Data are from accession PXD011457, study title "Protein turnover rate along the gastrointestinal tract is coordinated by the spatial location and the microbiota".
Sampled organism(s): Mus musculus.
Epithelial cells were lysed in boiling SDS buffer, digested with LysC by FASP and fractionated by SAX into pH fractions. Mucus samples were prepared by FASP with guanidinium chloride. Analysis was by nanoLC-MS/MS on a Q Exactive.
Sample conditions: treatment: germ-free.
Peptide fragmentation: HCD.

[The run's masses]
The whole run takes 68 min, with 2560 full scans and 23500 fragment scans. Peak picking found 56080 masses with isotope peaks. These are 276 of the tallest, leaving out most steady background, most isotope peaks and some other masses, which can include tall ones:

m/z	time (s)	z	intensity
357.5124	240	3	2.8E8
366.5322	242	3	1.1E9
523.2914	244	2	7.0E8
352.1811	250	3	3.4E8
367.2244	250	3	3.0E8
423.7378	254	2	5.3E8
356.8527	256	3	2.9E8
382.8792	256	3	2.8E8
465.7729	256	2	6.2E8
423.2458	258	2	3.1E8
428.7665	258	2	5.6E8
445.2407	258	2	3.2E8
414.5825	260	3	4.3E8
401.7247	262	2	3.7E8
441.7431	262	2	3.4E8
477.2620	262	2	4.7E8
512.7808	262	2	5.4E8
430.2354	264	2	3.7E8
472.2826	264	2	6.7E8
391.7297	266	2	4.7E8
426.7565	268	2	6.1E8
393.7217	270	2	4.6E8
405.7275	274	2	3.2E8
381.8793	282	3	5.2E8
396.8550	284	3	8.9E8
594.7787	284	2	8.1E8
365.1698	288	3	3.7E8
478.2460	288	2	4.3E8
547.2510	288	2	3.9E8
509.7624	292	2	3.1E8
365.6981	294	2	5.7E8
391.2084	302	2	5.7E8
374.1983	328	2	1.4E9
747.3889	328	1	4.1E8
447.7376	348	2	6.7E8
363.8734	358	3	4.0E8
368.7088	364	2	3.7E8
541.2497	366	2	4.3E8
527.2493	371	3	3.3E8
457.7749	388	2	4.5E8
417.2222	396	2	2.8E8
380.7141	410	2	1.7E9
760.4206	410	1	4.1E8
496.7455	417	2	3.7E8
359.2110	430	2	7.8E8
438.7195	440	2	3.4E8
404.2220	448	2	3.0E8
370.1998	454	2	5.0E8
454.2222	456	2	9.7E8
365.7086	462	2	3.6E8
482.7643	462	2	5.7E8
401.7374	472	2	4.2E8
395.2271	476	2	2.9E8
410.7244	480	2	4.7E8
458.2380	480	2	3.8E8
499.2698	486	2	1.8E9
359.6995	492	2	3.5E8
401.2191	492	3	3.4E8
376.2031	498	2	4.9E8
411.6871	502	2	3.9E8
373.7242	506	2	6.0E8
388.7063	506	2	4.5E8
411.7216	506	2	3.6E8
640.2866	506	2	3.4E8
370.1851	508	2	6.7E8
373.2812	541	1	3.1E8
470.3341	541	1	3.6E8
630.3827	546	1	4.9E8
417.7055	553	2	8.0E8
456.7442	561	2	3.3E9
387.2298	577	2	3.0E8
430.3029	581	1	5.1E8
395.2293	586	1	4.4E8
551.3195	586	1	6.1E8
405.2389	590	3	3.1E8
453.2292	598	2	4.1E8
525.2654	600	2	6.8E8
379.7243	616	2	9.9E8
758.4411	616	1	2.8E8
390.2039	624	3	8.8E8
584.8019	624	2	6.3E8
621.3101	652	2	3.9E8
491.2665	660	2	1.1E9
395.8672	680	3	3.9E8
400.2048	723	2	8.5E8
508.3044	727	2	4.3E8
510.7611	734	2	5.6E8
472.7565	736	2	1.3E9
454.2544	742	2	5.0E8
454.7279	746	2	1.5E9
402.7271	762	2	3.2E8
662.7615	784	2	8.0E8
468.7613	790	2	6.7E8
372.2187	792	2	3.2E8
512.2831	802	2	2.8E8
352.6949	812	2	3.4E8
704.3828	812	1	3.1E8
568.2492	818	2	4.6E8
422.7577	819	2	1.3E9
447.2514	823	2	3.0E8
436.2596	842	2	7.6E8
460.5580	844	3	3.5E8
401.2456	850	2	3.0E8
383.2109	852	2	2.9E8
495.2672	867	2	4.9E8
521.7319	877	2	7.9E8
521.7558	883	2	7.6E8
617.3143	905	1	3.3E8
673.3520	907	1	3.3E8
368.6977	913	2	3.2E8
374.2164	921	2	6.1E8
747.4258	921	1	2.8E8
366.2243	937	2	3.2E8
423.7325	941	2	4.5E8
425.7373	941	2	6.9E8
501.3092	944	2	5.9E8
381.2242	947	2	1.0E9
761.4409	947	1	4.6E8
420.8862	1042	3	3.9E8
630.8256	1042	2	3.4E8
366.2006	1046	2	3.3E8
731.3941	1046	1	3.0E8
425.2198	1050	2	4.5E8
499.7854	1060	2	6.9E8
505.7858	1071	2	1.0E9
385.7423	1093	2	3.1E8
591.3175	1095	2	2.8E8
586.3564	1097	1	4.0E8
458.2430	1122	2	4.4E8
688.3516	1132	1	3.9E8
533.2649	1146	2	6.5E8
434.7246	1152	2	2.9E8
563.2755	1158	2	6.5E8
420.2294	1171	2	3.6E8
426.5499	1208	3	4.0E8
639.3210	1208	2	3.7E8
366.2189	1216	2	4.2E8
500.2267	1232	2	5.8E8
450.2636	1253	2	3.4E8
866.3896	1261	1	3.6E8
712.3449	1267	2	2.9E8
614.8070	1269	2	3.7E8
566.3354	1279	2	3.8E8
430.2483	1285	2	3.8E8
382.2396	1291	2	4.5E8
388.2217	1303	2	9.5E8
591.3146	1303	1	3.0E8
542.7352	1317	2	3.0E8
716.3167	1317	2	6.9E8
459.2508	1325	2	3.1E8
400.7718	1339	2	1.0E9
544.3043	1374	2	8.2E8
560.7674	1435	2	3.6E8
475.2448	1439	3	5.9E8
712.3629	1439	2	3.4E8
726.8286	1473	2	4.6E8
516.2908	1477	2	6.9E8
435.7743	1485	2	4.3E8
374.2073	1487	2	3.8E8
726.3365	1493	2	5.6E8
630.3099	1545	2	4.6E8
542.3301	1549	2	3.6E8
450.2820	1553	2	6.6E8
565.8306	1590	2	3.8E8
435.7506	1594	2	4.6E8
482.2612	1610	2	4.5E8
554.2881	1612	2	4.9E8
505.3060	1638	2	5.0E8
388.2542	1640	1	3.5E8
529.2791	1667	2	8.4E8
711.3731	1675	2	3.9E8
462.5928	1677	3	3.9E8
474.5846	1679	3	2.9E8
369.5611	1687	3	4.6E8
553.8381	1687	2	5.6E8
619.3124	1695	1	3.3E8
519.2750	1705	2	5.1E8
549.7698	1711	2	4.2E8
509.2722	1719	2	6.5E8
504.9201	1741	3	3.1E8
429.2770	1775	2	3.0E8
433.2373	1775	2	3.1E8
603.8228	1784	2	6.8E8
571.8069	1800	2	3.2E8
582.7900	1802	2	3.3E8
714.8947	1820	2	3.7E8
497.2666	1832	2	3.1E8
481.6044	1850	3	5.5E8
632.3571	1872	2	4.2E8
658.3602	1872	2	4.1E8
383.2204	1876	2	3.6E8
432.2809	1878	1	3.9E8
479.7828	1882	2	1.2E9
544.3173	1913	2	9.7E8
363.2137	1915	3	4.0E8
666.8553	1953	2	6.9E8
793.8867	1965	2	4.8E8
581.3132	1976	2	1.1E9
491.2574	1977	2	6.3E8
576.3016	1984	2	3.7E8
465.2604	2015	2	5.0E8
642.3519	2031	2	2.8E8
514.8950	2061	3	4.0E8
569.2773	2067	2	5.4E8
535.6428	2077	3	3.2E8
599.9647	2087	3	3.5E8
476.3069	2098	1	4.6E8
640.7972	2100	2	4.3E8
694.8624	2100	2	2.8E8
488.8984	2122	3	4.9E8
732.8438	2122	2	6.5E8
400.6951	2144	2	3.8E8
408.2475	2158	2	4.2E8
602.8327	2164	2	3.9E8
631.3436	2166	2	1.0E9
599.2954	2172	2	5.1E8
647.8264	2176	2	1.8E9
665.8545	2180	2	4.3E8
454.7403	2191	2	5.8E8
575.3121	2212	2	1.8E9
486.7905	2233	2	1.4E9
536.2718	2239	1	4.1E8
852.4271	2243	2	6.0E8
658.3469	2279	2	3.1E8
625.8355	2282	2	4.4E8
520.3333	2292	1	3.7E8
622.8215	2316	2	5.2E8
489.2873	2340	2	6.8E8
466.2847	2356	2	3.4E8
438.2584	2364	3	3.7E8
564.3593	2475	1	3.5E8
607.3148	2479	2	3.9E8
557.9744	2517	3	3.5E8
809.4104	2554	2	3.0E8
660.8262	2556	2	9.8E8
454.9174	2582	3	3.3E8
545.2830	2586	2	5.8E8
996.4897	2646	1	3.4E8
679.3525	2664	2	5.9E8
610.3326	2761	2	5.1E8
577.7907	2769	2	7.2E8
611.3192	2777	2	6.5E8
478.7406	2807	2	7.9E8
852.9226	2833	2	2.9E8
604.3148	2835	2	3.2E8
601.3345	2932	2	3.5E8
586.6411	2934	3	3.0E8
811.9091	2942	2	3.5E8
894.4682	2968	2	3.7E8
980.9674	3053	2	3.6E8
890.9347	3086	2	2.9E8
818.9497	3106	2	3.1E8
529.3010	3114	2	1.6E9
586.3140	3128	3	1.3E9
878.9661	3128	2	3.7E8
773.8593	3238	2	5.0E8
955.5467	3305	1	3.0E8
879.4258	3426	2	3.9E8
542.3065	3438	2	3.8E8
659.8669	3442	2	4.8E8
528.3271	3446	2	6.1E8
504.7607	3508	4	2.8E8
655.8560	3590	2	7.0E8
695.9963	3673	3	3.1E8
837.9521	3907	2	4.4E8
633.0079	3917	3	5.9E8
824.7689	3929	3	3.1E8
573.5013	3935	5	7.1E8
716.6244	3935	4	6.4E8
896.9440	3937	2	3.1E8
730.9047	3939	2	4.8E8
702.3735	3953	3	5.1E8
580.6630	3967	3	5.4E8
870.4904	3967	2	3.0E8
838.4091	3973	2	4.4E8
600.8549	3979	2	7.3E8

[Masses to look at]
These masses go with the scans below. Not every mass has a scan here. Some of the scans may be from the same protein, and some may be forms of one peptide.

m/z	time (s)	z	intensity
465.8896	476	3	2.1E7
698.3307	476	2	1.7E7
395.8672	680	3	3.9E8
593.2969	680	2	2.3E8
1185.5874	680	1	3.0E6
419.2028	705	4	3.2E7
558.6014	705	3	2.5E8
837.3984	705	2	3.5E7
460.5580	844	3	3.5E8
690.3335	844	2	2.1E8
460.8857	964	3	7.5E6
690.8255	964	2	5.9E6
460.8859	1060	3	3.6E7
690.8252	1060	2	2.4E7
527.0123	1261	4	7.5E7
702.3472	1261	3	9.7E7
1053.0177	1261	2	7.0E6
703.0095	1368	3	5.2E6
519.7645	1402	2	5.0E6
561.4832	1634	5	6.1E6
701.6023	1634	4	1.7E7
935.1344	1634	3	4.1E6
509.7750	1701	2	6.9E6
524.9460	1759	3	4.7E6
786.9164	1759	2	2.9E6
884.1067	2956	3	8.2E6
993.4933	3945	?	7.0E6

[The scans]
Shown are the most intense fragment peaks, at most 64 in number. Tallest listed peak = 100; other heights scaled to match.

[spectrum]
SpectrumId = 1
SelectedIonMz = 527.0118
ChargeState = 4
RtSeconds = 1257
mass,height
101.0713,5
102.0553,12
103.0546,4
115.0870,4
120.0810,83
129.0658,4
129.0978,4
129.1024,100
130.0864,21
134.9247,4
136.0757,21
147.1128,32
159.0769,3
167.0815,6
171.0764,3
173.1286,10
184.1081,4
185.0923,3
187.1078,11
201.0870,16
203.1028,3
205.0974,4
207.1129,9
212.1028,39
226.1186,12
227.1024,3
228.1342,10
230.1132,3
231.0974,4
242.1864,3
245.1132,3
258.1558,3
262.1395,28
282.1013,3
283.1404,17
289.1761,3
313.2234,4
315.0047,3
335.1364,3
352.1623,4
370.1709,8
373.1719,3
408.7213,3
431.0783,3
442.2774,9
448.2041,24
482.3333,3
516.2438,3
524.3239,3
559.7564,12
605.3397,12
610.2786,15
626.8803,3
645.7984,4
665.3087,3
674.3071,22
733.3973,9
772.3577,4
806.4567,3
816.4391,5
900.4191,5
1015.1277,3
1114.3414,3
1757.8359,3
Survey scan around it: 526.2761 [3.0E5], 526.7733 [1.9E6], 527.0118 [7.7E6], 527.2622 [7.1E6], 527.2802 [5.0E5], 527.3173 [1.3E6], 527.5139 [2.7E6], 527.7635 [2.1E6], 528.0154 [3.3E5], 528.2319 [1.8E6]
What it could be:
1. LKPNASFGATSSRNPEGEDK, probability 99%
From: Protein-glutamine gamma-glutamyltransferase E (Tgm3, Q08189)
What each peak is:
147.1128,y1
262.1395,y2
448.2041,y4
674.3071,y6
516.2438,y9++
559.7564,y10++
610.2786,y11++
645.7984,y12++
242.1864,b2
524.3239,b5
129.1024,y1-H2O
130.0864,y1-NH3
245.1132,y2-NH3
373.1719,y3-H2O
665.3087,y13-H2O++
212.1028,internal GAT-H2O
230.1132,internal GAT
283.1404,internal PNA
370.1709,internal PNAS
102.0553,imm. E
120.0810,imm. F

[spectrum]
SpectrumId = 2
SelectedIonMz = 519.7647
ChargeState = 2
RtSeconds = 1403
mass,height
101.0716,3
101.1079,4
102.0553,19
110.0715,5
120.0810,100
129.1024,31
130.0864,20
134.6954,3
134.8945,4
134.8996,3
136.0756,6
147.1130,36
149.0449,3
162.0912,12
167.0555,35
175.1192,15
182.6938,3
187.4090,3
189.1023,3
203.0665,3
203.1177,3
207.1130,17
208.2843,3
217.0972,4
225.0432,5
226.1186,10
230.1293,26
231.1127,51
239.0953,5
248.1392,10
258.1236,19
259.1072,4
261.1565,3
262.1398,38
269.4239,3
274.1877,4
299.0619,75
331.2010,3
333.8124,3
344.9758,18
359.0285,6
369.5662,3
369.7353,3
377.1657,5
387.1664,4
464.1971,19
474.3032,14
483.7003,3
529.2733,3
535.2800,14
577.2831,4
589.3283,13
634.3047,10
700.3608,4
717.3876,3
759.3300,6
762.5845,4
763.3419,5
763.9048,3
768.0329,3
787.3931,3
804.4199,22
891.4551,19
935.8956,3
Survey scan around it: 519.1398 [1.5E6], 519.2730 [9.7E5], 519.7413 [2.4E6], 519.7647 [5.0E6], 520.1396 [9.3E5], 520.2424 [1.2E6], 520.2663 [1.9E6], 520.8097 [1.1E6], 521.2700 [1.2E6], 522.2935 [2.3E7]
What it could be:
1. FSSQDSIVR, probability 99%
From: Protein-glutamine gamma-glutamyltransferase E (Tgm3, Q08189)
What each peak is:
175.1192,y1
274.1877,y2
474.3032,y4
589.3283,y5
717.3876,y6
804.4199,y7
891.4551,y8
700.3608,y6-NH3
787.3931,y7-NH3
217.0972,b2-H2O
207.1130,a2
101.0716,imm. Q
120.0810,imm. F

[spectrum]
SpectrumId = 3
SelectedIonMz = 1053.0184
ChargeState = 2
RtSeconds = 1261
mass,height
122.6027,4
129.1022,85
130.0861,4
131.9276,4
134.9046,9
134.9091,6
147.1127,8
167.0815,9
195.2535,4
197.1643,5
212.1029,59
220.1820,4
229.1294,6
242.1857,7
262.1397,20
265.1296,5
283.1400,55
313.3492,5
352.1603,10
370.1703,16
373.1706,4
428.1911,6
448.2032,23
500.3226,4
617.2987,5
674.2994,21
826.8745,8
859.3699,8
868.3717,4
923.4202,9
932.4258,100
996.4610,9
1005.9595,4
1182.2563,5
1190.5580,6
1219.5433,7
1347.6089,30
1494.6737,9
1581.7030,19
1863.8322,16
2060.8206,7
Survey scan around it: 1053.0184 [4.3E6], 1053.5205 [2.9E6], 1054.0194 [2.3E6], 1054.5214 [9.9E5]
The same neutral mass as scan 1, in a different charge state and at about the same time. Shared peaks include that scan's b2, y1, y2, y4 and y6.
What it could be:
1. LKPNASFGATSSRNPEGEDK, probability 99%
From: Protein-glutamine gamma-glutamyltransferase E (Tgm3, Q08189)
What each peak is:
147.1127,y1
262.1397,y2
448.2032,y4
674.2994,y6
1219.5433,y11
1347.6089,y13
1494.6737,y14
1581.7030,y15
826.8745,y16++
1863.8322,y18
932.4258,y18++
996.4610,y19++
242.1857,b2
129.1022,y1-H2O
130.0861,y1-NH3
373.1706,y3-H2O
923.4202,y18-H2O++
212.1029,internal PN
283.1400,internal PNA
370.1703,internal PNAS

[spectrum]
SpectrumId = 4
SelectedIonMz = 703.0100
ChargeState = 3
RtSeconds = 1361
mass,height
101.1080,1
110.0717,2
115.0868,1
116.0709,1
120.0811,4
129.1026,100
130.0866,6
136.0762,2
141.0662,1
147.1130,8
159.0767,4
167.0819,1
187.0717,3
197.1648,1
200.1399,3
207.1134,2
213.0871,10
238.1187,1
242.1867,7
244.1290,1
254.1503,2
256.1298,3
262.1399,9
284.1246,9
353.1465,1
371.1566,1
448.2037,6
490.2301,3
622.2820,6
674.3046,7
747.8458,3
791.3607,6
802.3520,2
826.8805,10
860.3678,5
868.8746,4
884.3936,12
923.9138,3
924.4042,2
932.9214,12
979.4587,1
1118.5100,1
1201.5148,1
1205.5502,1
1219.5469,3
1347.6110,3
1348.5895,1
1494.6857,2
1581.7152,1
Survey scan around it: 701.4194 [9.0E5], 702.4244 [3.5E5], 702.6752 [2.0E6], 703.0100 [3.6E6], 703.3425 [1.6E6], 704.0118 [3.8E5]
What it could be:
1. LKPN[+0.9840]ASFGATSSRNPEGEDK with an M+1 precursor, probability 90%
From: Protein-glutamine gamma-glutamyltransferase E (Tgm3, Q08189)
What each peak is:
147.1130,y1
262.1399,y2
448.2037,y4
674.3046,y6
1118.5100,y10
1219.5469,y11
1347.6110,y13
1494.6857,y14
747.8458,y14++
1581.7152,y15
791.3607,y15++
826.8805,y16++
884.3936,y17++
932.9214,y18++
622.2820,y18+++
242.1867,b2
129.1026,y1-H2O
130.0866,y1-NH3
244.1290,y2-H2O
923.9138,y18-H2O++
924.4042,y18-NH3++
254.1503,b5-H2O++
284.1246,internal PN[+0.9840]A
371.1566,internal PN[+0.9840]AS
101.1080,imm. K
120.0811,imm. F

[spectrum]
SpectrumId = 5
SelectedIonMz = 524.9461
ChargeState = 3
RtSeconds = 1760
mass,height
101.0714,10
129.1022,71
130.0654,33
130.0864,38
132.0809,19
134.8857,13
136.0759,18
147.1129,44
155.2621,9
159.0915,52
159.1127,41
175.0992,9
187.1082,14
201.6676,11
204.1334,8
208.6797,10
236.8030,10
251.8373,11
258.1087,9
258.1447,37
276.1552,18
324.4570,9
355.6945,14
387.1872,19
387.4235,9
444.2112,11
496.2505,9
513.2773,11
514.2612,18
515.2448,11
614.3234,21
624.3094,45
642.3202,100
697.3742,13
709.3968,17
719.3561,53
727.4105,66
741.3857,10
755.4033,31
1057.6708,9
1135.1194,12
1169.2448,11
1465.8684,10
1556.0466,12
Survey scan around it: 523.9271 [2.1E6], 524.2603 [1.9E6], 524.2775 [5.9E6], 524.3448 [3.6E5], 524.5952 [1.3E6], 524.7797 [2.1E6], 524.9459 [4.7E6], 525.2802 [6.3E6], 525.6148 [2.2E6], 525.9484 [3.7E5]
What it could be:
1. ELRDQIVSVQEEK, probability 99%
From: Shootin-1 (Shtn1, Q8K2Q9)
What each peak is:
147.1129,y1
276.1552,y2
719.3561,y6
514.2612,b4
642.3202,b5
755.4033,b6
129.1022,y1-H2O
130.0864,y1-NH3
258.1447,y2-H2O
387.1872,y3-H2O
515.2448,y4-H2O
496.2505,b4-H2O
624.3094,b5-H2O
614.3234,a5
727.4105,a6
159.1127,internal VS-CO
187.1082,internal VS
258.1087,internal QE
444.2112,internal SVQE
513.2773,internal LRDQ
101.0714,imm. Q

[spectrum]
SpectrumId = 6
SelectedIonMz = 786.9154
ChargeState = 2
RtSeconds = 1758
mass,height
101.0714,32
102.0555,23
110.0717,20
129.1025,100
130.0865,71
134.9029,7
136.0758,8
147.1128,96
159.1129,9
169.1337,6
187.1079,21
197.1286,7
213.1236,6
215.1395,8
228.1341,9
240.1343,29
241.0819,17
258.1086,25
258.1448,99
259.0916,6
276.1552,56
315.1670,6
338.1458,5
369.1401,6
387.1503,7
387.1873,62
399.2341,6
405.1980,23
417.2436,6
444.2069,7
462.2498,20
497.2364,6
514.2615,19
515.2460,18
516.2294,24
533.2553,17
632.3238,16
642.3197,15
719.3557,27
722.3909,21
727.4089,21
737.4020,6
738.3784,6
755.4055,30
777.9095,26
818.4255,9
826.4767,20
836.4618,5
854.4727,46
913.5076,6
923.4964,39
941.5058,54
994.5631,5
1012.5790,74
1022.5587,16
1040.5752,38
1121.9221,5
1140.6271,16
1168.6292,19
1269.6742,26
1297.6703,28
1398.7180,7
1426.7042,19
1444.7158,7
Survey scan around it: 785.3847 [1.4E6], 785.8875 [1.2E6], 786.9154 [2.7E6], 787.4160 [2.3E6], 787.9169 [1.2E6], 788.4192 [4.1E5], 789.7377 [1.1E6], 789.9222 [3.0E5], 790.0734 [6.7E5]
Same neutral mass as scan 5, at another charge and at about the same time. The peaks in common include that scan's b4, b5, b6, y1, y2 and y6.
What it could be:
1. ELRDQIVSVQEEK, probability 99%
From: Shootin-1 (Shtn1, Q8K2Q9)
What each peak is:
147.1128,y1
276.1552,y2
405.1980,y3
533.2553,y4
632.3238,y5
719.3557,y6
818.4255,y7
722.3909,y12++
399.2341,b3
514.2615,b4
642.3197,b5
755.4055,b6
854.4727,b7
941.5058,b8
1040.5752,b9
1168.6292,b10
1297.6703,b11
1426.7042,b12
129.1025,y1-H2O
130.0865,y1-NH3
258.1448,y2-H2O
387.1873,y3-H2O
515.2460,y4-H2O
516.2294,y4-NH3
497.2364,b4-NH3
738.3784,b6-NH3
836.4618,b7-H2O
923.4964,b8-H2O
462.2498,b8-H2O++
1022.5587,b9-H2O
102.0555,a1
215.1395,a2
727.4089,a6
826.4767,a7
913.5076,a8
1012.5790,a9
1269.6742,a11
1398.7180,a12
777.9095,prec-H2O++
159.1129,internal VS-CO
187.1079,internal VS
228.1341,internal VQ
241.0819,internal EE-H2O
258.1086,internal QE
259.0916,internal EE
315.1670,internal SVQ
369.1401,internal QEE-H2O
387.1503,internal QEE
444.2069,internal SVQE
101.0714,imm. Q

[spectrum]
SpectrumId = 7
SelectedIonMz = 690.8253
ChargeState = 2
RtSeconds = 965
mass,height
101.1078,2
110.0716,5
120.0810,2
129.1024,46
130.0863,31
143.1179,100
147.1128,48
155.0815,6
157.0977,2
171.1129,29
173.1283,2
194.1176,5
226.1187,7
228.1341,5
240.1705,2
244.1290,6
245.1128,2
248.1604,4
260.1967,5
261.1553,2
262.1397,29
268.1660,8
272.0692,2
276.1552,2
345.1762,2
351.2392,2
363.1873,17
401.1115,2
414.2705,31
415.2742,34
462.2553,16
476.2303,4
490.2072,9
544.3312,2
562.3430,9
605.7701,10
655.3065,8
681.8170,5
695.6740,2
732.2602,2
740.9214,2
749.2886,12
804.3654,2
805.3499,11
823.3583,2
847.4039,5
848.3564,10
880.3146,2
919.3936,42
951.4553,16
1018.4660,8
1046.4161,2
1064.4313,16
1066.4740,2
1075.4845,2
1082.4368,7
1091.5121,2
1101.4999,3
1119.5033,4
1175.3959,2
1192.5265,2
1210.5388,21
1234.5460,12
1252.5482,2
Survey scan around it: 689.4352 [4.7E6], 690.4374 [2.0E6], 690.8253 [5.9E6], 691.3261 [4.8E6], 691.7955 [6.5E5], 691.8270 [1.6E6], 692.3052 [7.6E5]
What it could be:
1. AVGSN[+0.9840]SRMDVTDK, probability 99%
From: Protein-glutamine gamma-glutamyltransferase E (Tgm3, Q08189)
What each peak is:
147.1128,y1
262.1397,y2
363.1873,y3
462.2553,y4
951.4553,y8
476.2303,y8++
1066.4740,y9
1210.5388,y11
605.7701,y11++
655.3065,y12++
171.1129,b2
228.1341,b3
804.3654,b8
919.3936,b9
1018.4660,b10
1119.5033,b11
1234.5460,b12
129.1024,y1-H2O
130.0863,y1-NH3
244.1290,y2-H2O
245.1128,y2-NH3
345.1762,y3-H2O
847.4039,y7-NH3
1192.5265,y11-H2O
1101.4999,b11-H2O
143.1179,a2
1091.5121,a11
681.8170,prec-H2O++
157.0977,internal VG
490.2072,internal N[+0.9840]SRM
101.1078,imm. K

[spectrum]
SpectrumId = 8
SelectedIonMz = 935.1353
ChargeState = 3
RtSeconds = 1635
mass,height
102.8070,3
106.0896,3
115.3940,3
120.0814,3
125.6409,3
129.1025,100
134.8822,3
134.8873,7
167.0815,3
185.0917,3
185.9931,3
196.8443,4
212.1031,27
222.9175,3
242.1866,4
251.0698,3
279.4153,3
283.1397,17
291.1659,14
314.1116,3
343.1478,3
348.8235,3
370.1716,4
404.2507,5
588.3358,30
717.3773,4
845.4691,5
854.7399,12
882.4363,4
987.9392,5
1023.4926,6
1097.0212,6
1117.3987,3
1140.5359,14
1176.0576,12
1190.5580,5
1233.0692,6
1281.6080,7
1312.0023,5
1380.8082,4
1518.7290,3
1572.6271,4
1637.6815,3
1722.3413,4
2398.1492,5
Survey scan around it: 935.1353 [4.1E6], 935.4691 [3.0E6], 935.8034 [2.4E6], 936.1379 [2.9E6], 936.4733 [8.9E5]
Against scan 3, the neutral mass is about 698.36 Da heavier. Recurring here: scan 3's b2. Moved by the same mass, divided by the ion's charge: that scan's y1 to 845.4691 (y8 here), y16++ to 1176.0576 (y23++ here), y18++ to 1281.6080 (y25++ here).
What it could be:
1. LKPNASFGATSSRNPEGEDKEPSISGK, probability 90%
From: Protein-glutamine gamma-glutamyltransferase E (Tgm3, Q08189)
What each peak is:
291.1659,y3
404.2507,y4
588.3358,y6
717.3773,y7
845.4691,y8
1023.4926,y20++
1097.0212,y21++
1140.5359,y22++
1176.0576,y23++
1233.0692,y24++
1281.6080,y25++
854.7399,y25+++
242.1866,b2
129.1025,y1-H2O
283.1397,internal PNA
370.1716,internal PNAS
120.0814,imm. F

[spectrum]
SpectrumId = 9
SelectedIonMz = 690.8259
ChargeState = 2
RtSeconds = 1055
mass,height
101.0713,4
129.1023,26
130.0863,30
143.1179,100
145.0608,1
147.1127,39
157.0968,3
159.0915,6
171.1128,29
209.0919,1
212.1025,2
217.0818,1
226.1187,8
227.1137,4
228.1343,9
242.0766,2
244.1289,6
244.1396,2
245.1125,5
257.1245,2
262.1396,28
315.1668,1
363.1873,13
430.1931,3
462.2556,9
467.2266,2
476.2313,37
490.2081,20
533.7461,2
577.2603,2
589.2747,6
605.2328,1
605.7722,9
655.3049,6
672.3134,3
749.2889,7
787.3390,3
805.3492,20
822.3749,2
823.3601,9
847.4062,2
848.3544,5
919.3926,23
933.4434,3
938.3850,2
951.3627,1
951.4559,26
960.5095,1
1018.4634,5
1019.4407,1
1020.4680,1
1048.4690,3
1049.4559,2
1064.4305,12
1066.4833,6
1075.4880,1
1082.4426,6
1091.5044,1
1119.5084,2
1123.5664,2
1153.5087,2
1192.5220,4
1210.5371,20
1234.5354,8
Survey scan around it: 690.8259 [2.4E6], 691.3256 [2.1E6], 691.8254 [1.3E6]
The same precursor as scan 7, but 2 min later. The peaks in common include scan 7's y3, y4, y8, y8++, y9, y11, y11++ and y12++.
What it could be:
1. AVGSN[+0.9840]SRMDVTDK, probability 99%
From: Protein-glutamine gamma-glutamyltransferase E (Tgm3, Q08189)
What each peak is:
147.1127,y1
262.1396,y2
363.1873,y3
462.2556,y4
951.4559,y8
476.2313,y8++
1066.4833,y9
533.7461,y9++
1153.5087,y10
577.2603,y10++
1210.5371,y11
605.7722,y11++
655.3049,y12++
171.1128,b2
228.1343,b3
315.1668,b4
430.1931,b5
919.3926,b9
1018.4634,b10
1119.5084,b11
1234.5354,b12
129.1023,y1-H2O
130.0863,y1-NH3
244.1289,y2-H2O
245.1125,y2-NH3
933.4434,y8-H2O
467.2266,y8-H2O++
1048.4690,y9-H2O
1049.4559,y9-NH3
1192.5220,y11-H2O
787.3390,b8-NH3
143.1179,a2
145.0608,internal GS
157.0968,internal VG
217.0818,internal TD
244.1396,internal SR
490.2081,internal N[+0.9840]SRM

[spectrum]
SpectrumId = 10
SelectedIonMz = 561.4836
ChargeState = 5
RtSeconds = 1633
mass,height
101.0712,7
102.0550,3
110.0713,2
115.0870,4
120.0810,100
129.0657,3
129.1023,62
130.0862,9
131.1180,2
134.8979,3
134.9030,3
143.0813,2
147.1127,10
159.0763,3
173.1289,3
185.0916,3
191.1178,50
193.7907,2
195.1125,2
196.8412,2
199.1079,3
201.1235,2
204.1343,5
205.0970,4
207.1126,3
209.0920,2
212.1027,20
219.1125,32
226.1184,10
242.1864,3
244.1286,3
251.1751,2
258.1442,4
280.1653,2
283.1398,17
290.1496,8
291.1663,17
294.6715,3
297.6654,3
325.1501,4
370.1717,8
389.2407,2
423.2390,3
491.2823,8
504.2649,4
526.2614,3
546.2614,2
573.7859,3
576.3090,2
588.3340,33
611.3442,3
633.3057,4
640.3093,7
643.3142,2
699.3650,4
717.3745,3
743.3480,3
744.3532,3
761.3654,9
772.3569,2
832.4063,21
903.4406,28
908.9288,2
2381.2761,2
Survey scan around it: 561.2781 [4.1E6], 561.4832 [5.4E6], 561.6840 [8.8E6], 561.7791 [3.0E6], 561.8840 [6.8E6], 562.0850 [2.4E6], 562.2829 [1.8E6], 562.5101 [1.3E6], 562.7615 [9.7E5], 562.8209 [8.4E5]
The same neutral mass as scan 8, at another charge and at about the same time. Recurring here: that scan's b2, y3, y6 and y7.
What it could be:
1. LKPNASFGATSSRNPEGEDKEPSISGK, probability 90%
From: Protein-glutamine gamma-glutamyltransferase E (Tgm3, Q08189)
What each peak is:
147.1127,y1
204.1343,y2
291.1663,y3
491.2823,y5
588.3340,y6
294.6715,y6++
717.3745,y7
423.2390,y8++
573.7859,y11++
908.9288,y17++
242.1864,b2
129.1023,y1-H2O
130.0862,y1-NH3
699.3650,y7-H2O
297.6654,b6-NH3++
258.1442,internal ISG
283.1398,internal PNA
370.1717,internal PNAS
102.0550,imm. E
120.0810,imm. F

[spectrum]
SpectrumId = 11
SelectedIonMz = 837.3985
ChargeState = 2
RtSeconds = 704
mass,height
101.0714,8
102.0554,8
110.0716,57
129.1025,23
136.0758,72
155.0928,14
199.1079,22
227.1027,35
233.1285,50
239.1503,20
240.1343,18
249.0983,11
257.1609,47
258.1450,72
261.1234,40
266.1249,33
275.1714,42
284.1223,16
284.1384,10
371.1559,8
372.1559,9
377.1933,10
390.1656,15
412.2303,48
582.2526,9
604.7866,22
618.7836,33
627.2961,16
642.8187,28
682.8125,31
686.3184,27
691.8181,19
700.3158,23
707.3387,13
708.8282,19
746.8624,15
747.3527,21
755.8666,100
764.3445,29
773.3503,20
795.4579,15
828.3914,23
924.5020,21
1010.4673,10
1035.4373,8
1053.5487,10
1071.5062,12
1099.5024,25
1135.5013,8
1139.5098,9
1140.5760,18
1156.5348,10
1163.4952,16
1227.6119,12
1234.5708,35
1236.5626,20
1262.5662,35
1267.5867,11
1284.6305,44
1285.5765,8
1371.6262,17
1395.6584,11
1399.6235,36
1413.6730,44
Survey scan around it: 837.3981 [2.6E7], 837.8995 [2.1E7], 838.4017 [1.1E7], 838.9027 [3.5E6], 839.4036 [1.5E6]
What it could be:
1. YPEGSSEERQVHQK, probability 99%
From: Protein-glutamine gamma-glutamyltransferase E (Tgm3, Q08189)
What each peak is:
275.1714,y2
412.2303,y3
795.4579,y6
924.5020,y7
1053.5487,y8
1140.5760,y9
1227.6119,y10
1284.6305,y11
642.8187,y11++
1413.6730,y12
707.3387,y12++
755.8666,y13++
261.1234,b2
390.1656,b3
1035.4373,b9
1163.4952,b10
582.2526,b10++
1262.5662,b11
1399.6235,b12
700.3158,b12++
764.3445,b13++
129.1025,y1-H2O
257.1609,y2-H2O
258.1450,y2-NH3
1395.6584,y12-H2O
746.8624,y13-H2O++
747.3527,y13-NH3++
372.1559,b3-H2O
233.1285,a2
1135.5013,a10
1234.5708,a11
1371.6262,a12
828.3914,prec-H2O++
199.1079,internal PE-CO
227.1027,internal PE
266.1249,internal HQ
284.1223,internal PEG
371.1559,internal PEGS
101.0714,imm. Q
102.0554,imm. E
110.0716,imm. H
136.0758,imm. Y

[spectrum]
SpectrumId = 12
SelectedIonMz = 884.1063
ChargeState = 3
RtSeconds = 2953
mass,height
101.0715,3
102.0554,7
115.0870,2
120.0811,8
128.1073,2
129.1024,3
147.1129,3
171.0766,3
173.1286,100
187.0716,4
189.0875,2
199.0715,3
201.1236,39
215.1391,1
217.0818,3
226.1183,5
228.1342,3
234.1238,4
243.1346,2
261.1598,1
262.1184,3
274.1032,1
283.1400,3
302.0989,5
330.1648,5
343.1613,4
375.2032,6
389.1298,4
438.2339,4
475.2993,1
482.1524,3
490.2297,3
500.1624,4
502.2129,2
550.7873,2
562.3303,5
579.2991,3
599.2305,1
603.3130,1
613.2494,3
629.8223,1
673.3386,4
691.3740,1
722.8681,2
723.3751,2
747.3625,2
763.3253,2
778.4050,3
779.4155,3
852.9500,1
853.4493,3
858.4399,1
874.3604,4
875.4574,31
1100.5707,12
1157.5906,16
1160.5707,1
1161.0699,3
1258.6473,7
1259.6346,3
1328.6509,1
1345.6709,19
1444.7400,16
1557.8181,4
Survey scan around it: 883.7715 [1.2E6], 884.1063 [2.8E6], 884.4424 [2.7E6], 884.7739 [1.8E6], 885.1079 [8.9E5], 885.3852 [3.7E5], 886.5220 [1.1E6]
What it could be:
1. SLESGEDLNFIVSTGPQPSESARTK with an M+1 precursor, probability 99%
From: Protein-glutamine gamma-glutamyltransferase E (Tgm3, Q08189)
What each peak is:
147.1129,y1
475.2993,y4
562.3303,y5
691.3740,y6
778.4050,y7
875.4574,y8
438.2339,y8++
1100.5707,y10
550.7873,y10++
1157.5906,y11
579.2991,y11++
1258.6473,y12
629.8223,y12++
1345.6709,y13
673.3386,y13++
1444.7400,y14
722.8681,y14++
1557.8181,y15
779.4155,y15++
852.9500,y16++
1160.5707,y22++
201.1236,b2
330.1648,b3
129.1024,y1-H2O
1328.6509,y13-NH3
173.1286,a2
171.0766,internal ST-H2O
187.0716,internal GE
189.0875,internal ST
199.0715,internal ES-H2O
215.1391,internal LE-CO
217.0818,internal ES
226.1183,internal PQ
228.1342,internal LN
234.1238,internal NF-CO
243.1346,internal LE
261.1598,internal FI
262.1184,internal NF
274.1032,internal ESG
283.1400,internal GPQ
302.0989,internal GED
343.1613,internal DLN
375.2032,internal LNF
389.1298,internal SGED
490.2297,internal DLNF
101.0715,imm. Q
102.0554,imm. E
120.0811,imm. F
723.3751,y14++ M+1
853.4493,y16++ M+1
1161.0699,y22++ M+1

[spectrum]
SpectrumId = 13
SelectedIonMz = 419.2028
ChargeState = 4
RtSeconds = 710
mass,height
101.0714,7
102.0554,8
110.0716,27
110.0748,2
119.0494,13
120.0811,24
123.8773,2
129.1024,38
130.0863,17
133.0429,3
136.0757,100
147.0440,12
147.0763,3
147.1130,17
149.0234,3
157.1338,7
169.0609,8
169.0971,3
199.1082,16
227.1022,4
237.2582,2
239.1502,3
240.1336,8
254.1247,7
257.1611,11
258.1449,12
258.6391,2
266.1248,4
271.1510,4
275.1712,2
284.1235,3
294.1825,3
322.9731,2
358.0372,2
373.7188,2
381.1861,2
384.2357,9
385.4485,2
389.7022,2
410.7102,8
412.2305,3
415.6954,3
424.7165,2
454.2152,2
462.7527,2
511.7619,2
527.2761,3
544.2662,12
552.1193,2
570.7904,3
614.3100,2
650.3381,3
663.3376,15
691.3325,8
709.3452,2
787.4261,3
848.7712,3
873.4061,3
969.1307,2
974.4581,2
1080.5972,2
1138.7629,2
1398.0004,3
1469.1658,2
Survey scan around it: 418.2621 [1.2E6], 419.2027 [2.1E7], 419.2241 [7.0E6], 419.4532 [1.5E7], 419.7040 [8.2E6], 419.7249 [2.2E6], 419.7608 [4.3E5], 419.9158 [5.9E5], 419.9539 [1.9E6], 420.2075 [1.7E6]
What it could be:
1. YPEGSSEERQVHQK, probability 99%
From: Protein-glutamine gamma-glutamyltransferase E (Tgm3, Q08189)
What each peak is:
147.1130,y1
275.1712,y2
412.2305,y3
462.7527,y7++
527.2761,y8++
570.7904,y9++
614.3100,y10++
129.1024,y1-H2O
130.0863,y1-NH3
257.1611,y2-H2O
258.1449,y2-NH3
284.1235,internal PEG
384.2357,internal RQV
101.0714,imm. Q
102.0554,imm. E
110.0716,imm. H
136.0757,imm. Y

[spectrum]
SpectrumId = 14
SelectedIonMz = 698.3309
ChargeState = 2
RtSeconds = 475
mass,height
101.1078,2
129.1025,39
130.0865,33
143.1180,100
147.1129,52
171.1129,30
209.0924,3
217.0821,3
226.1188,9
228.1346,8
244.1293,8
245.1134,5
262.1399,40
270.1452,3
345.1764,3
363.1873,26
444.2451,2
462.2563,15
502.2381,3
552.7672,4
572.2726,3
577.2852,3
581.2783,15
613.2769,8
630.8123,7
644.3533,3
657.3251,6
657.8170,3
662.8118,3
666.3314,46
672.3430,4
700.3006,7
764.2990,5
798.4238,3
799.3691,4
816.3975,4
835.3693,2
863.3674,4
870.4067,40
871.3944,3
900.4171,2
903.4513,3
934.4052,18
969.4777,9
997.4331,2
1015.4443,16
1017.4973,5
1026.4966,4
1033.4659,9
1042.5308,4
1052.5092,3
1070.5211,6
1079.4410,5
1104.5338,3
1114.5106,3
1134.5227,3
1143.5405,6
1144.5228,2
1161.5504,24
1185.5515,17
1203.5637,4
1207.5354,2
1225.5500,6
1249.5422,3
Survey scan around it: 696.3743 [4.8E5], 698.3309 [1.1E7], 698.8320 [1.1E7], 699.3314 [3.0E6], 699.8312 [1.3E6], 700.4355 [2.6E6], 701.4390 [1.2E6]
Against scan 9, the neutral mass is about 15.01 Da heavier. The peaks in common include scan 9's b2, b3, y1, y2, y3 and y4. Moved by the same mass: that scan's b9 to 934.4052, b10 to 1033.4659, b11 to 1134.5227, b12 to 1249.5422, y11 to 1225.5500.
What it could be:
1. AVGSNSRM[+15.9949]DVTDK, probability 98%
From: Protein-glutamine gamma-glutamyltransferase E (Tgm3, Q08189)
What each peak is:
147.1129,y1
262.1399,y2
363.1873,y3
462.2563,y4
577.2852,y5
1225.5500,y11
613.2769,y11++
662.8118,y12++
171.1129,b2
228.1346,b3
672.3430,b7
934.4052,b9
1033.4659,b10
1134.5227,b11
1249.5422,b12
129.1025,y1-H2O
130.0865,y1-NH3
244.1293,y2-H2O
245.1134,y2-NH3
345.1764,y3-H2O
444.2451,y4-H2O
903.4513,y8-CH4SO
1017.4973,y9-CH4SO
1104.5338,y10-CH4SO
1161.5504,y11-CH4SO
1207.5354,y11-H2O
581.2783,y11-CH4SO++
630.8123,y12-CH4SO++
870.4067,b9-CH4SO
969.4777,b10-CH4SO
1070.5211,b11-CH4SO
1185.5515,b12-CH4SO
143.1180,a2
666.3314,prec-CH4SO++
217.0821,internal TD
101.1078,imm. K

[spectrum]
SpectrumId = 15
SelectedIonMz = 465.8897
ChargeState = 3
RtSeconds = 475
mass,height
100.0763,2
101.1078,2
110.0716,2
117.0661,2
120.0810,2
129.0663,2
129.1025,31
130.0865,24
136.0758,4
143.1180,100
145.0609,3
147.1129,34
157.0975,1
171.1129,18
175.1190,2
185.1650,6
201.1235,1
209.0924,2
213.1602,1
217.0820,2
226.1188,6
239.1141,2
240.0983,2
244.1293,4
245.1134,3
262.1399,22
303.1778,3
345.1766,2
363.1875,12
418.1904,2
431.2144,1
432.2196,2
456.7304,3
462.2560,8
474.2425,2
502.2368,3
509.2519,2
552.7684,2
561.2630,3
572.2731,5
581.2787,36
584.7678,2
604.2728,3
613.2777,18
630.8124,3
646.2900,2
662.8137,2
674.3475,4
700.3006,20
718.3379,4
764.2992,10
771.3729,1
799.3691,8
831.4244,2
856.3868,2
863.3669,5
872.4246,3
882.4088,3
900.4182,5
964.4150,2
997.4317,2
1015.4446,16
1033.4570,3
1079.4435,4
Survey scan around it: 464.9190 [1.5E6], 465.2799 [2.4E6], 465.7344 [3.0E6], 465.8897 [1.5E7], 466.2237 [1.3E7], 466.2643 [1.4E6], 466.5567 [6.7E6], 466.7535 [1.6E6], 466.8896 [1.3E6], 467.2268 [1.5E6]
The same neutral mass as scan 14, in a different charge state and at about the same time. The peaks in common include scan 14's b2, y1, y2, y3, y4, y11++ and y12++.
What it could be:
1. AVGSNSRM[+15.9949]DVTDK, probability 99%
From: Protein-glutamine gamma-glutamyltransferase E (Tgm3, Q08189)
What each peak is:
147.1129,y1
262.1399,y2
363.1875,y3
462.2560,y4
584.7678,y10++
613.2777,y11++
662.8137,y12++
171.1129,b2
129.1025,y1-H2O
130.0865,y1-NH3
244.1293,y2-H2O
245.1134,y2-NH3
345.1766,y3-H2O
552.7684,y10-CH4SO++
581.2787,y11-CH4SO++
604.2728,y11-H2O++
630.8124,y12-CH4SO++
143.1180,a2
117.0661,internal GS-CO
145.0609,internal GS
157.0975,internal VG
201.1235,internal VT
217.0820,internal TD
101.1078,imm. K

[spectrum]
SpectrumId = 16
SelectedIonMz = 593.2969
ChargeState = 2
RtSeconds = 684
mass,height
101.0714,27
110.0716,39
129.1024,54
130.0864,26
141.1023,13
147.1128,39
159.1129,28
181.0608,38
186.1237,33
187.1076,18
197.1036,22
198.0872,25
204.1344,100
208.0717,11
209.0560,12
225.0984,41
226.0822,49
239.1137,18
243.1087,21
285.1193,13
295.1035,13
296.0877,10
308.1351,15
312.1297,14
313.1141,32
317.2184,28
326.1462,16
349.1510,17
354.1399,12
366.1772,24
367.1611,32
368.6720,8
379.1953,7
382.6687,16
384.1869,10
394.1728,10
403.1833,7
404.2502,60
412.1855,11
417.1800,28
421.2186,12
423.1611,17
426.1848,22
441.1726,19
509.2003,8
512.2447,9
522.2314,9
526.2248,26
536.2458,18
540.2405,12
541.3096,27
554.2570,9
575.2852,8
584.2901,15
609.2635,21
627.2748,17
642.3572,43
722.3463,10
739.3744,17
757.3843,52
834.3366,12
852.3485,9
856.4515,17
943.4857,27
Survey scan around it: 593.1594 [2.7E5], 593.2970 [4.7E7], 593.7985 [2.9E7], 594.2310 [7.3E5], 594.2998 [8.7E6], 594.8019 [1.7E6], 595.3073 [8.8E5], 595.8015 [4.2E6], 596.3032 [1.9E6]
What it could be:
1. QNSVDTHSIGK, probability 99%
From: Protein-glutamine gamma-glutamyltransferase E (Tgm3, Q08189)
What each peak is:
147.1128,y1
204.1344,y2
317.2184,y3
404.2502,y4
541.3096,y5
642.3572,y6
757.3843,y7
379.1953,y7++
856.4515,y8
943.4857,y9
243.1087,b2
129.1024,y1-H2O
130.0864,y1-NH3
186.1237,y2-H2O
187.1076,y2-NH3
739.3744,y7-H2O
225.0984,b2-H2O
226.0822,b2-NH3
312.1297,b3-H2O
313.1141,b3-NH3
412.1855,b4-NH3
526.2248,b5-H2O
627.2748,b6-H2O
382.6687,b7-H2O++
852.3485,b8-NH3
426.1848,b8-H2O++
101.0714,a1
584.2901,prec-H2O++
239.1137,internal TH
308.1351,internal THS-H2O
326.1462,internal THS
354.1399,internal DTH
403.1833,internal SVDT
441.1726,internal DTHS
110.0716,imm. H

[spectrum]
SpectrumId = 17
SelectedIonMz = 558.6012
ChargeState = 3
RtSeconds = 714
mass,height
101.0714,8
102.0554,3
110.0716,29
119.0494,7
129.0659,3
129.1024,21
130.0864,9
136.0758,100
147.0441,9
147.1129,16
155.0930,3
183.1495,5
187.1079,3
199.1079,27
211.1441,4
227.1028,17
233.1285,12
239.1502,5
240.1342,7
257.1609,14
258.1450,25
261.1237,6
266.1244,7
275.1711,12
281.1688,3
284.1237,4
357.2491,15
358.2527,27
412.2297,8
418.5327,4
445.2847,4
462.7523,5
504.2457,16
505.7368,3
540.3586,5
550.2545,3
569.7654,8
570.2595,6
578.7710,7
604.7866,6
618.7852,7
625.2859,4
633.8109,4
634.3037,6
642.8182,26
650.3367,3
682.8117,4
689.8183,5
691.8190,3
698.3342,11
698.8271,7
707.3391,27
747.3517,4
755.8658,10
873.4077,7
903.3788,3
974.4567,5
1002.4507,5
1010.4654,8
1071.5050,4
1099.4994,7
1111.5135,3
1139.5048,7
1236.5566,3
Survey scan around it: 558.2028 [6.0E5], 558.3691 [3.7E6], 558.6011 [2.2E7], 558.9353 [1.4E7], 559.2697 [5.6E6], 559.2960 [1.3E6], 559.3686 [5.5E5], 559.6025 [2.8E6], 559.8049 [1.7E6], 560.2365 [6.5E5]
Same neutral mass as scan 13, in a different charge state and at about the same time. Recurring here: scan 13's y1, y2, y3 and y7++.
What it could be:
1. YPEGSSEERQVHQK, probability 99%
From: Protein-glutamine gamma-glutamyltransferase E (Tgm3, Q08189)
What each peak is:
147.1129,y1
275.1711,y2
412.2297,y3
462.7523,y7++
642.8182,y11++
707.3391,y12++
755.8658,y13++
504.2457,y13+++
261.1237,b2
129.1024,y1-H2O
130.0864,y1-NH3
257.1609,y2-H2O
258.1450,y2-NH3
633.8109,y11-H2O++
634.3037,y11-NH3++
698.3342,y12-H2O++
698.8271,y12-NH3++
747.3517,y13-NH3++
233.1285,a2
199.1079,internal PE-CO
227.1028,internal PE
266.1244,internal HQ
284.1237,internal PEG
101.0714,imm. Q
102.0554,imm. E
110.0716,imm. H
136.0758,imm. Y

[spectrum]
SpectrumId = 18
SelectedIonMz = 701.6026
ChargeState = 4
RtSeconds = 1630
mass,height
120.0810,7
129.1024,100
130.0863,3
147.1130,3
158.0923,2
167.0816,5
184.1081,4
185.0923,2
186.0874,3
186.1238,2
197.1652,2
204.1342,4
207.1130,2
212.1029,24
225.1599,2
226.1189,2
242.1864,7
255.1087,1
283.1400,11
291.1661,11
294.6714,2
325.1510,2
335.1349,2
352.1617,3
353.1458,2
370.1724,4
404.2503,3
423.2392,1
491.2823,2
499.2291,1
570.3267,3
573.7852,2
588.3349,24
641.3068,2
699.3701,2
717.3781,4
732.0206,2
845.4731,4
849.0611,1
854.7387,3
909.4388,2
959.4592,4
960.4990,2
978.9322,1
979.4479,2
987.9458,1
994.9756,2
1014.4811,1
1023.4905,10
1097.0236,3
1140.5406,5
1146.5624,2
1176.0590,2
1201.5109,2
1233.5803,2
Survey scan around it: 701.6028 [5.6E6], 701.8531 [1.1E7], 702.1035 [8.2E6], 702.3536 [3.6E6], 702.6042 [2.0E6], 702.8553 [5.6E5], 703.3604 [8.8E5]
The same neutral mass as scan 10, in a different charge state and at about the same time. Shared peaks include scan 10's y2, y3, y5, y6, y6++, y7, y8++ and y11++.
What it could be:
1. LKPNASFGATSSRNPEGEDKEPSISGK, probability 99%
From: Protein-glutamine gamma-glutamyltransferase E (Tgm3, Q08189)
What each peak is:
147.1130,y1
204.1342,y2
291.1661,y3
404.2503,y4
491.2823,y5
588.3349,y6
294.6714,y6++
717.3781,y7
845.4731,y8
423.2392,y8++
960.4990,y9
1146.5624,y11
573.7852,y11++
959.4592,y18++
994.9756,y19++
1023.4905,y20++
1097.0236,y21++
1140.5406,y22++
1176.0590,y23++
854.7387,y25+++
641.3068,y25++++
242.1864,b2
129.1024,y1-H2O
130.0863,y1-NH3
186.1238,y2-H2O
570.3267,y6-H2O
699.3701,y7-H2O
1014.4811,y20-H2O++
225.1599,b2-NH3
283.1400,internal PNA
370.1724,internal PNAS
120.0810,imm. F

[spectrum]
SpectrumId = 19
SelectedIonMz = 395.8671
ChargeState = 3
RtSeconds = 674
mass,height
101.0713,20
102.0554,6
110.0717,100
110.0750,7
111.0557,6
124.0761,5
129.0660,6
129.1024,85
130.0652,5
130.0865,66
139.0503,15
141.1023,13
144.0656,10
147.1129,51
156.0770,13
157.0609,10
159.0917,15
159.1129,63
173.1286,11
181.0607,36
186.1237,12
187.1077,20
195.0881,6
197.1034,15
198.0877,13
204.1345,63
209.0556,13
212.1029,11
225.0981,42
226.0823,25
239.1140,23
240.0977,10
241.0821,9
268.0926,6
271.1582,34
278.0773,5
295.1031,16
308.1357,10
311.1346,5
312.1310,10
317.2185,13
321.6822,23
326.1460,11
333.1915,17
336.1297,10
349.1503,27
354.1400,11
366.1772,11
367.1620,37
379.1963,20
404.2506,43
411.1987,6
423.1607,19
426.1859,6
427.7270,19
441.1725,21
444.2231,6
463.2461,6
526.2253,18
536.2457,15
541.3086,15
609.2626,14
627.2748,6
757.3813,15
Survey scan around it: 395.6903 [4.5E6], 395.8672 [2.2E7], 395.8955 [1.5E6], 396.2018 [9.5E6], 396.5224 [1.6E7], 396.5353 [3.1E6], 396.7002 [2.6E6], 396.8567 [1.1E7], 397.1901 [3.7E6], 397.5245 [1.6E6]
The same neutral mass as scan 16, at another charge and at about the same time. Recurring here: that scan's y1, y2, y3, y4, y5, y7 and y7++.
What it could be:
1. QNSVDTHSIGK, probability 99%
From: Protein-glutamine gamma-glutamyltransferase E (Tgm3, Q08189)
What each peak is:
147.1129,y1
204.1345,y2
317.2185,y3
159.1129,y3++
404.2506,y4
541.3086,y5
271.1582,y5++
321.6822,y6++
757.3813,y7
379.1963,y7++
129.1024,y1-H2O
130.0865,y1-NH3
186.1237,y2-H2O
187.1077,y2-NH3
225.0981,b2-H2O
226.0823,b2-NH3
312.1310,b3-H2O
411.1987,b4-H2O
526.2253,b5-H2O
627.2748,b6-H2O
426.1859,b8-H2O++
101.0713,a1
239.1140,internal TH
308.1357,internal THS-H2O
326.1460,internal THS
336.1297,internal DTH-H2O
354.1400,internal DTH
441.1725,internal DTHS
110.0717,imm. H

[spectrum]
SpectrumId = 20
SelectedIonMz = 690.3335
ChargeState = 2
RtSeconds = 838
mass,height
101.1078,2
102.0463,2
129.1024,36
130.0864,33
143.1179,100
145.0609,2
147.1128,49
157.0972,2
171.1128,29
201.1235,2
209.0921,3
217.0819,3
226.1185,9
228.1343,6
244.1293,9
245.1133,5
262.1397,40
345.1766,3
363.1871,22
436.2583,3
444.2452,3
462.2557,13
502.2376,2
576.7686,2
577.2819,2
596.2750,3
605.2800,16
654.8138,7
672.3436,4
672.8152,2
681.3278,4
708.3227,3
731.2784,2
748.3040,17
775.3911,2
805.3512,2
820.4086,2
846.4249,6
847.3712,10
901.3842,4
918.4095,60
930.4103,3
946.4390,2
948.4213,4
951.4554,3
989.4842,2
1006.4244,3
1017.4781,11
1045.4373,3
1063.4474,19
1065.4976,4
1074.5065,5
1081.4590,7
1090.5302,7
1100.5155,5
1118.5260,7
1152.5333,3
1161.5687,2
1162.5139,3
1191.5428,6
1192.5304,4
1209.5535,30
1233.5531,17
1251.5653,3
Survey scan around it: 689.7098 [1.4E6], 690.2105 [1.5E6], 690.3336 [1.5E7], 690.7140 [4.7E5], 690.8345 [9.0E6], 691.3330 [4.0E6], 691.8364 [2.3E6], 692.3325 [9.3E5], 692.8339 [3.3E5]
Relative to scan 7, this peptide measures about 0.98 Da lighter. Shared peaks include scan 7's b2, b3, y1, y2, y3, y4 and y8. Moved by the same mass: that scan's b9 to 918.4095, b10 to 1017.4781, b11 to 1118.5260, b12 to 1233.5531, y9 to 1065.4976.
What it could be:
1. AVGSNSRMDVTDK, probability 99%
From: Protein-glutamine gamma-glutamyltransferase E (Tgm3, Q08189)
What each peak is:
147.1128,y1
262.1397,y2
363.1871,y3
462.2557,y4
577.2819,y5
708.3227,y6
951.4554,y8
1065.4976,y9
1152.5333,y10
576.7686,y10++
1209.5535,y11
605.2800,y11++
654.8138,y12++
171.1128,b2
228.1343,b3
672.3436,b7
918.4095,b9
1017.4781,b10
1118.5260,b11
1233.5531,b12
129.1024,y1-H2O
130.0864,y1-NH3
244.1293,y2-H2O
245.1133,y2-NH3
345.1766,y3-H2O
444.2452,y4-H2O
1191.5428,y11-H2O
1192.5304,y11-NH3
596.2750,y11-H2O++
901.3842,b9-NH3
1100.5155,b11-H2O
143.1179,a2
989.4842,a10
1090.5302,a11
681.3278,prec-H2O++
145.0609,internal GS
157.0972,internal VG
201.1235,internal VT
217.0819,internal TD
101.1078,imm. K

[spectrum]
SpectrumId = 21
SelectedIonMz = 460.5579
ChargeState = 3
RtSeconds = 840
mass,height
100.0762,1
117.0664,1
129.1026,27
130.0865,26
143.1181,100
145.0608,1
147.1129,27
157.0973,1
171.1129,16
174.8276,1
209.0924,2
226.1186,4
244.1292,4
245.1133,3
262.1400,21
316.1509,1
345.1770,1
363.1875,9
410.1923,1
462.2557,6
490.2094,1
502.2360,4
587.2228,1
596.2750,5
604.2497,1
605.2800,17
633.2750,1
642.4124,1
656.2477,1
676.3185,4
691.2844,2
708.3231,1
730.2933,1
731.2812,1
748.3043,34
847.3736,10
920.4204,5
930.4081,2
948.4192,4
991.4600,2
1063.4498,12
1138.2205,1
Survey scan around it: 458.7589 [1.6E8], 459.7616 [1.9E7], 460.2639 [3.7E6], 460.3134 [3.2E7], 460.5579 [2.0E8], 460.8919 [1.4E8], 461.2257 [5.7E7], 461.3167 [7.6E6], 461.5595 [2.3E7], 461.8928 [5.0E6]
Same neutral mass as scan 20, in a different charge state and at about the same time. The peaks in common include scan 20's b2, y1, y2, y3, y4, y6 and y11++.
What it could be:
1. AVGSNSRMDVTDK, probability 99%
From: Protein-glutamine gamma-glutamyltransferase E (Tgm3, Q08189)
What each peak is:
147.1129,y1
262.1400,y2
363.1875,y3
462.2557,y4
708.3231,y6
605.2800,y11++
171.1129,b2
129.1026,y1-H2O
130.0865,y1-NH3
244.1292,y2-H2O
245.1133,y2-NH3
345.1770,y3-H2O
596.2750,y11-H2O++
143.1181,a2
117.0664,internal GS-CO
145.0608,internal GS
157.0973,internal VG
316.1509,internal DVT
490.2094,internal SRMD

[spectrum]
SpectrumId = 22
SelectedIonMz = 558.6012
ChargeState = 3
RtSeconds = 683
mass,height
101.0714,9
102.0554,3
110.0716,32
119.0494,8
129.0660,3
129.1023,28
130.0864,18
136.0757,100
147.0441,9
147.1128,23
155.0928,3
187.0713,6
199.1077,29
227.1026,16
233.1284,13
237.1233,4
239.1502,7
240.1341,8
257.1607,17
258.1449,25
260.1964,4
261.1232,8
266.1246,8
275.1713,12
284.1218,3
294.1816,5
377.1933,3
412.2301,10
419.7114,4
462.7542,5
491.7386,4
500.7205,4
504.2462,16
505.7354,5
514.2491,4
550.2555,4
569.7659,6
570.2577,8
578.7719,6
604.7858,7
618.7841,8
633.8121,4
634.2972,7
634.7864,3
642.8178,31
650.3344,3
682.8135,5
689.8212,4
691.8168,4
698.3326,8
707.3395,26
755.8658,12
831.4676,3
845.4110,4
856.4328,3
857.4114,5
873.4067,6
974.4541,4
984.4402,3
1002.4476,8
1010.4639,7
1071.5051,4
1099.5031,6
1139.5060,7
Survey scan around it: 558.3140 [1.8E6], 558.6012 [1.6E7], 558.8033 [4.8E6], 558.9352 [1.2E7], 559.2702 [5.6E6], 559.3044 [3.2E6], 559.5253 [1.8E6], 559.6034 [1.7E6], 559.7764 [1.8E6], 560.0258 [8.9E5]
Same precursor as scan 17. Shared peaks include that scan's y1, y2, y3, y7++, y11++, y12++, y13++ and y13+++.
What it could be:
1. YPEGSSEERQVHQK, probability 99%
From: Protein-glutamine gamma-glutamyltransferase E (Tgm3, Q08189)
What each peak is:
147.1128,y1
275.1713,y2
412.2301,y3
462.7542,y7++
642.8178,y11++
707.3395,y12++
755.8658,y13++
504.2462,y13+++
261.1232,b2
129.1023,y1-H2O
130.0864,y1-NH3
257.1607,y2-H2O
258.1449,y2-NH3
633.8121,y11-H2O++
698.3326,y12-H2O++
233.1284,a2
187.0713,internal EG
199.1077,internal PE-CO
227.1026,internal PE
266.1246,internal HQ
284.1218,internal PEG
101.0714,imm. Q
102.0554,imm. E
110.0716,imm. H
136.0757,imm. Y

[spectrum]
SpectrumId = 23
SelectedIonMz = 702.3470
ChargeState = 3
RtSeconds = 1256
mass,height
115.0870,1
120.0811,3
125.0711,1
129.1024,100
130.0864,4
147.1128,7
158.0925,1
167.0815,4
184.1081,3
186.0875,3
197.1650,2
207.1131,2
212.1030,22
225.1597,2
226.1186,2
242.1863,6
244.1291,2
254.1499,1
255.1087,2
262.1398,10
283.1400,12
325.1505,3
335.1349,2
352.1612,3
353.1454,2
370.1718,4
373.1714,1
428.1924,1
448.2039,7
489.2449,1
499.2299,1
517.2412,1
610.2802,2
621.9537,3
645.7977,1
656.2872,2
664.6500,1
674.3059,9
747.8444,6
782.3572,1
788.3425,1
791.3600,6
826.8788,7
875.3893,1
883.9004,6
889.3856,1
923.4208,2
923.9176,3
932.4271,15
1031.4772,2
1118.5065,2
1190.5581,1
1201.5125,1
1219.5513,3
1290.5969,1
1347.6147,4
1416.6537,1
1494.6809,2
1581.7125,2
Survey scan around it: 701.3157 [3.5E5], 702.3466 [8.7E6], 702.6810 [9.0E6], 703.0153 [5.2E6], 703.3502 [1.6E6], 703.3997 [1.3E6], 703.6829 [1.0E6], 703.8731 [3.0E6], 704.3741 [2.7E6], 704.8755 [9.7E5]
Same neutral mass as scan 1, at another charge and at about the same time. Shared peaks include scan 1's b2, y1, y2, y4, y11++ and y12++.
What it could be:
1. LKPNASFGATSSRNPEGEDK, probability 99%
From: Protein-glutamine gamma-glutamyltransferase E (Tgm3, Q08189)
What each peak is:
147.1128,y1
262.1398,y2
448.2039,y4
788.3425,y7
1031.4772,y9
1118.5065,y10
1219.5513,y11
610.2802,y11++
1290.5969,y12
645.7977,y12++
1347.6147,y13
1494.6809,y14
747.8444,y14++
1581.7125,y15
791.3600,y15++
826.8788,y16++
883.9004,y17++
932.4271,y18++
621.9537,y18+++
664.6500,y19+++
242.1863,b2
129.1024,y1-H2O
130.0864,y1-NH3
244.1291,y2-H2O
373.1714,y3-H2O
656.2872,y6-H2O
782.3572,y15-H2O++
875.3893,y17-NH3++
923.4208,y18-H2O++
923.9176,y18-NH3++
225.1597,b2-NH3
254.1499,b5-NH3++
283.1400,internal PNA
370.1718,internal PNAS
517.2412,internal PNASF
120.0811,imm. F

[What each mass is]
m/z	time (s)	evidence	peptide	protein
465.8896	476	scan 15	AVGSNSRM[+15.9949]DVTDK	Tgm3
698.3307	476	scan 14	AVGSNSRM[+15.9949]DVTDK	Tgm3
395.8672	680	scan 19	QNSVDTHSIGK	Tgm3
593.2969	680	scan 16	QNSVDTHSIGK	Tgm3
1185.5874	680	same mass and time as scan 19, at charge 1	QNSVDTHSIGK	Tgm3
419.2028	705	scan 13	YPEGSSEERQVHQK	Tgm3
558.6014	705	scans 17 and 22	YPEGSSEERQVHQK	Tgm3
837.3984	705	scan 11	YPEGSSEERQVHQK	Tgm3
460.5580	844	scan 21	AVGSNSRMDVTDK	Tgm3
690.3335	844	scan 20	AVGSNSRMDVTDK	Tgm3
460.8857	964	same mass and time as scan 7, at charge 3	AVGSN[+0.9840]SRMDVTDK	Tgm3
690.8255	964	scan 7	AVGSN[+0.9840]SRMDVTDK	Tgm3
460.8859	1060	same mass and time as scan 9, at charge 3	AVGSN[+0.9840]SRMDVTDK	Tgm3
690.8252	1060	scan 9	AVGSN[+0.9840]SRMDVTDK	Tgm3
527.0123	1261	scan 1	LKPNASFGATSSRNPEGEDK	Tgm3
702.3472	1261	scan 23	LKPNASFGATSSRNPEGEDK	Tgm3
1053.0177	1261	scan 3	LKPNASFGATSSRNPEGEDK	Tgm3
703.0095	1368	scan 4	LKPN[+0.9840]ASFGATSSRNPEGEDK with an M+1 precursor	Tgm3
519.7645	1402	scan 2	FSSQDSIVR	Tgm3
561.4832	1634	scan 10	LKPNASFGATSSRNPEGEDKEPSISGK	Tgm3
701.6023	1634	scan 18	LKPNASFGATSSRNPEGEDKEPSISGK	Tgm3
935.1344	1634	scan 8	LKPNASFGATSSRNPEGEDKEPSISGK	Tgm3
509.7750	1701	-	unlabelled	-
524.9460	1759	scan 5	ELRDQIVSVQEEK	Shtn1
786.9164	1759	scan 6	ELRDQIVSVQEEK	Shtn1
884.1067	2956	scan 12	SLESGEDLNFIVSTGPQPSESARTK with an M+1 precursor	Tgm3
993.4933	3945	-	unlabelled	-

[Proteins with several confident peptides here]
- Scans 1, 2, 3, 4, 7, 8, 9, 10, 11, 12, 13, 14, 15, 16, 17, 18, 19, 20, 21, 22 and 23: 7 peptides of Protein-glutamine gamma-glutamyltransferase E (Tgm3, Q08189). These scans cover residues 25-33, 47-71, 411-421, 427-439, 442-455 and 460-486 of its 693 residues.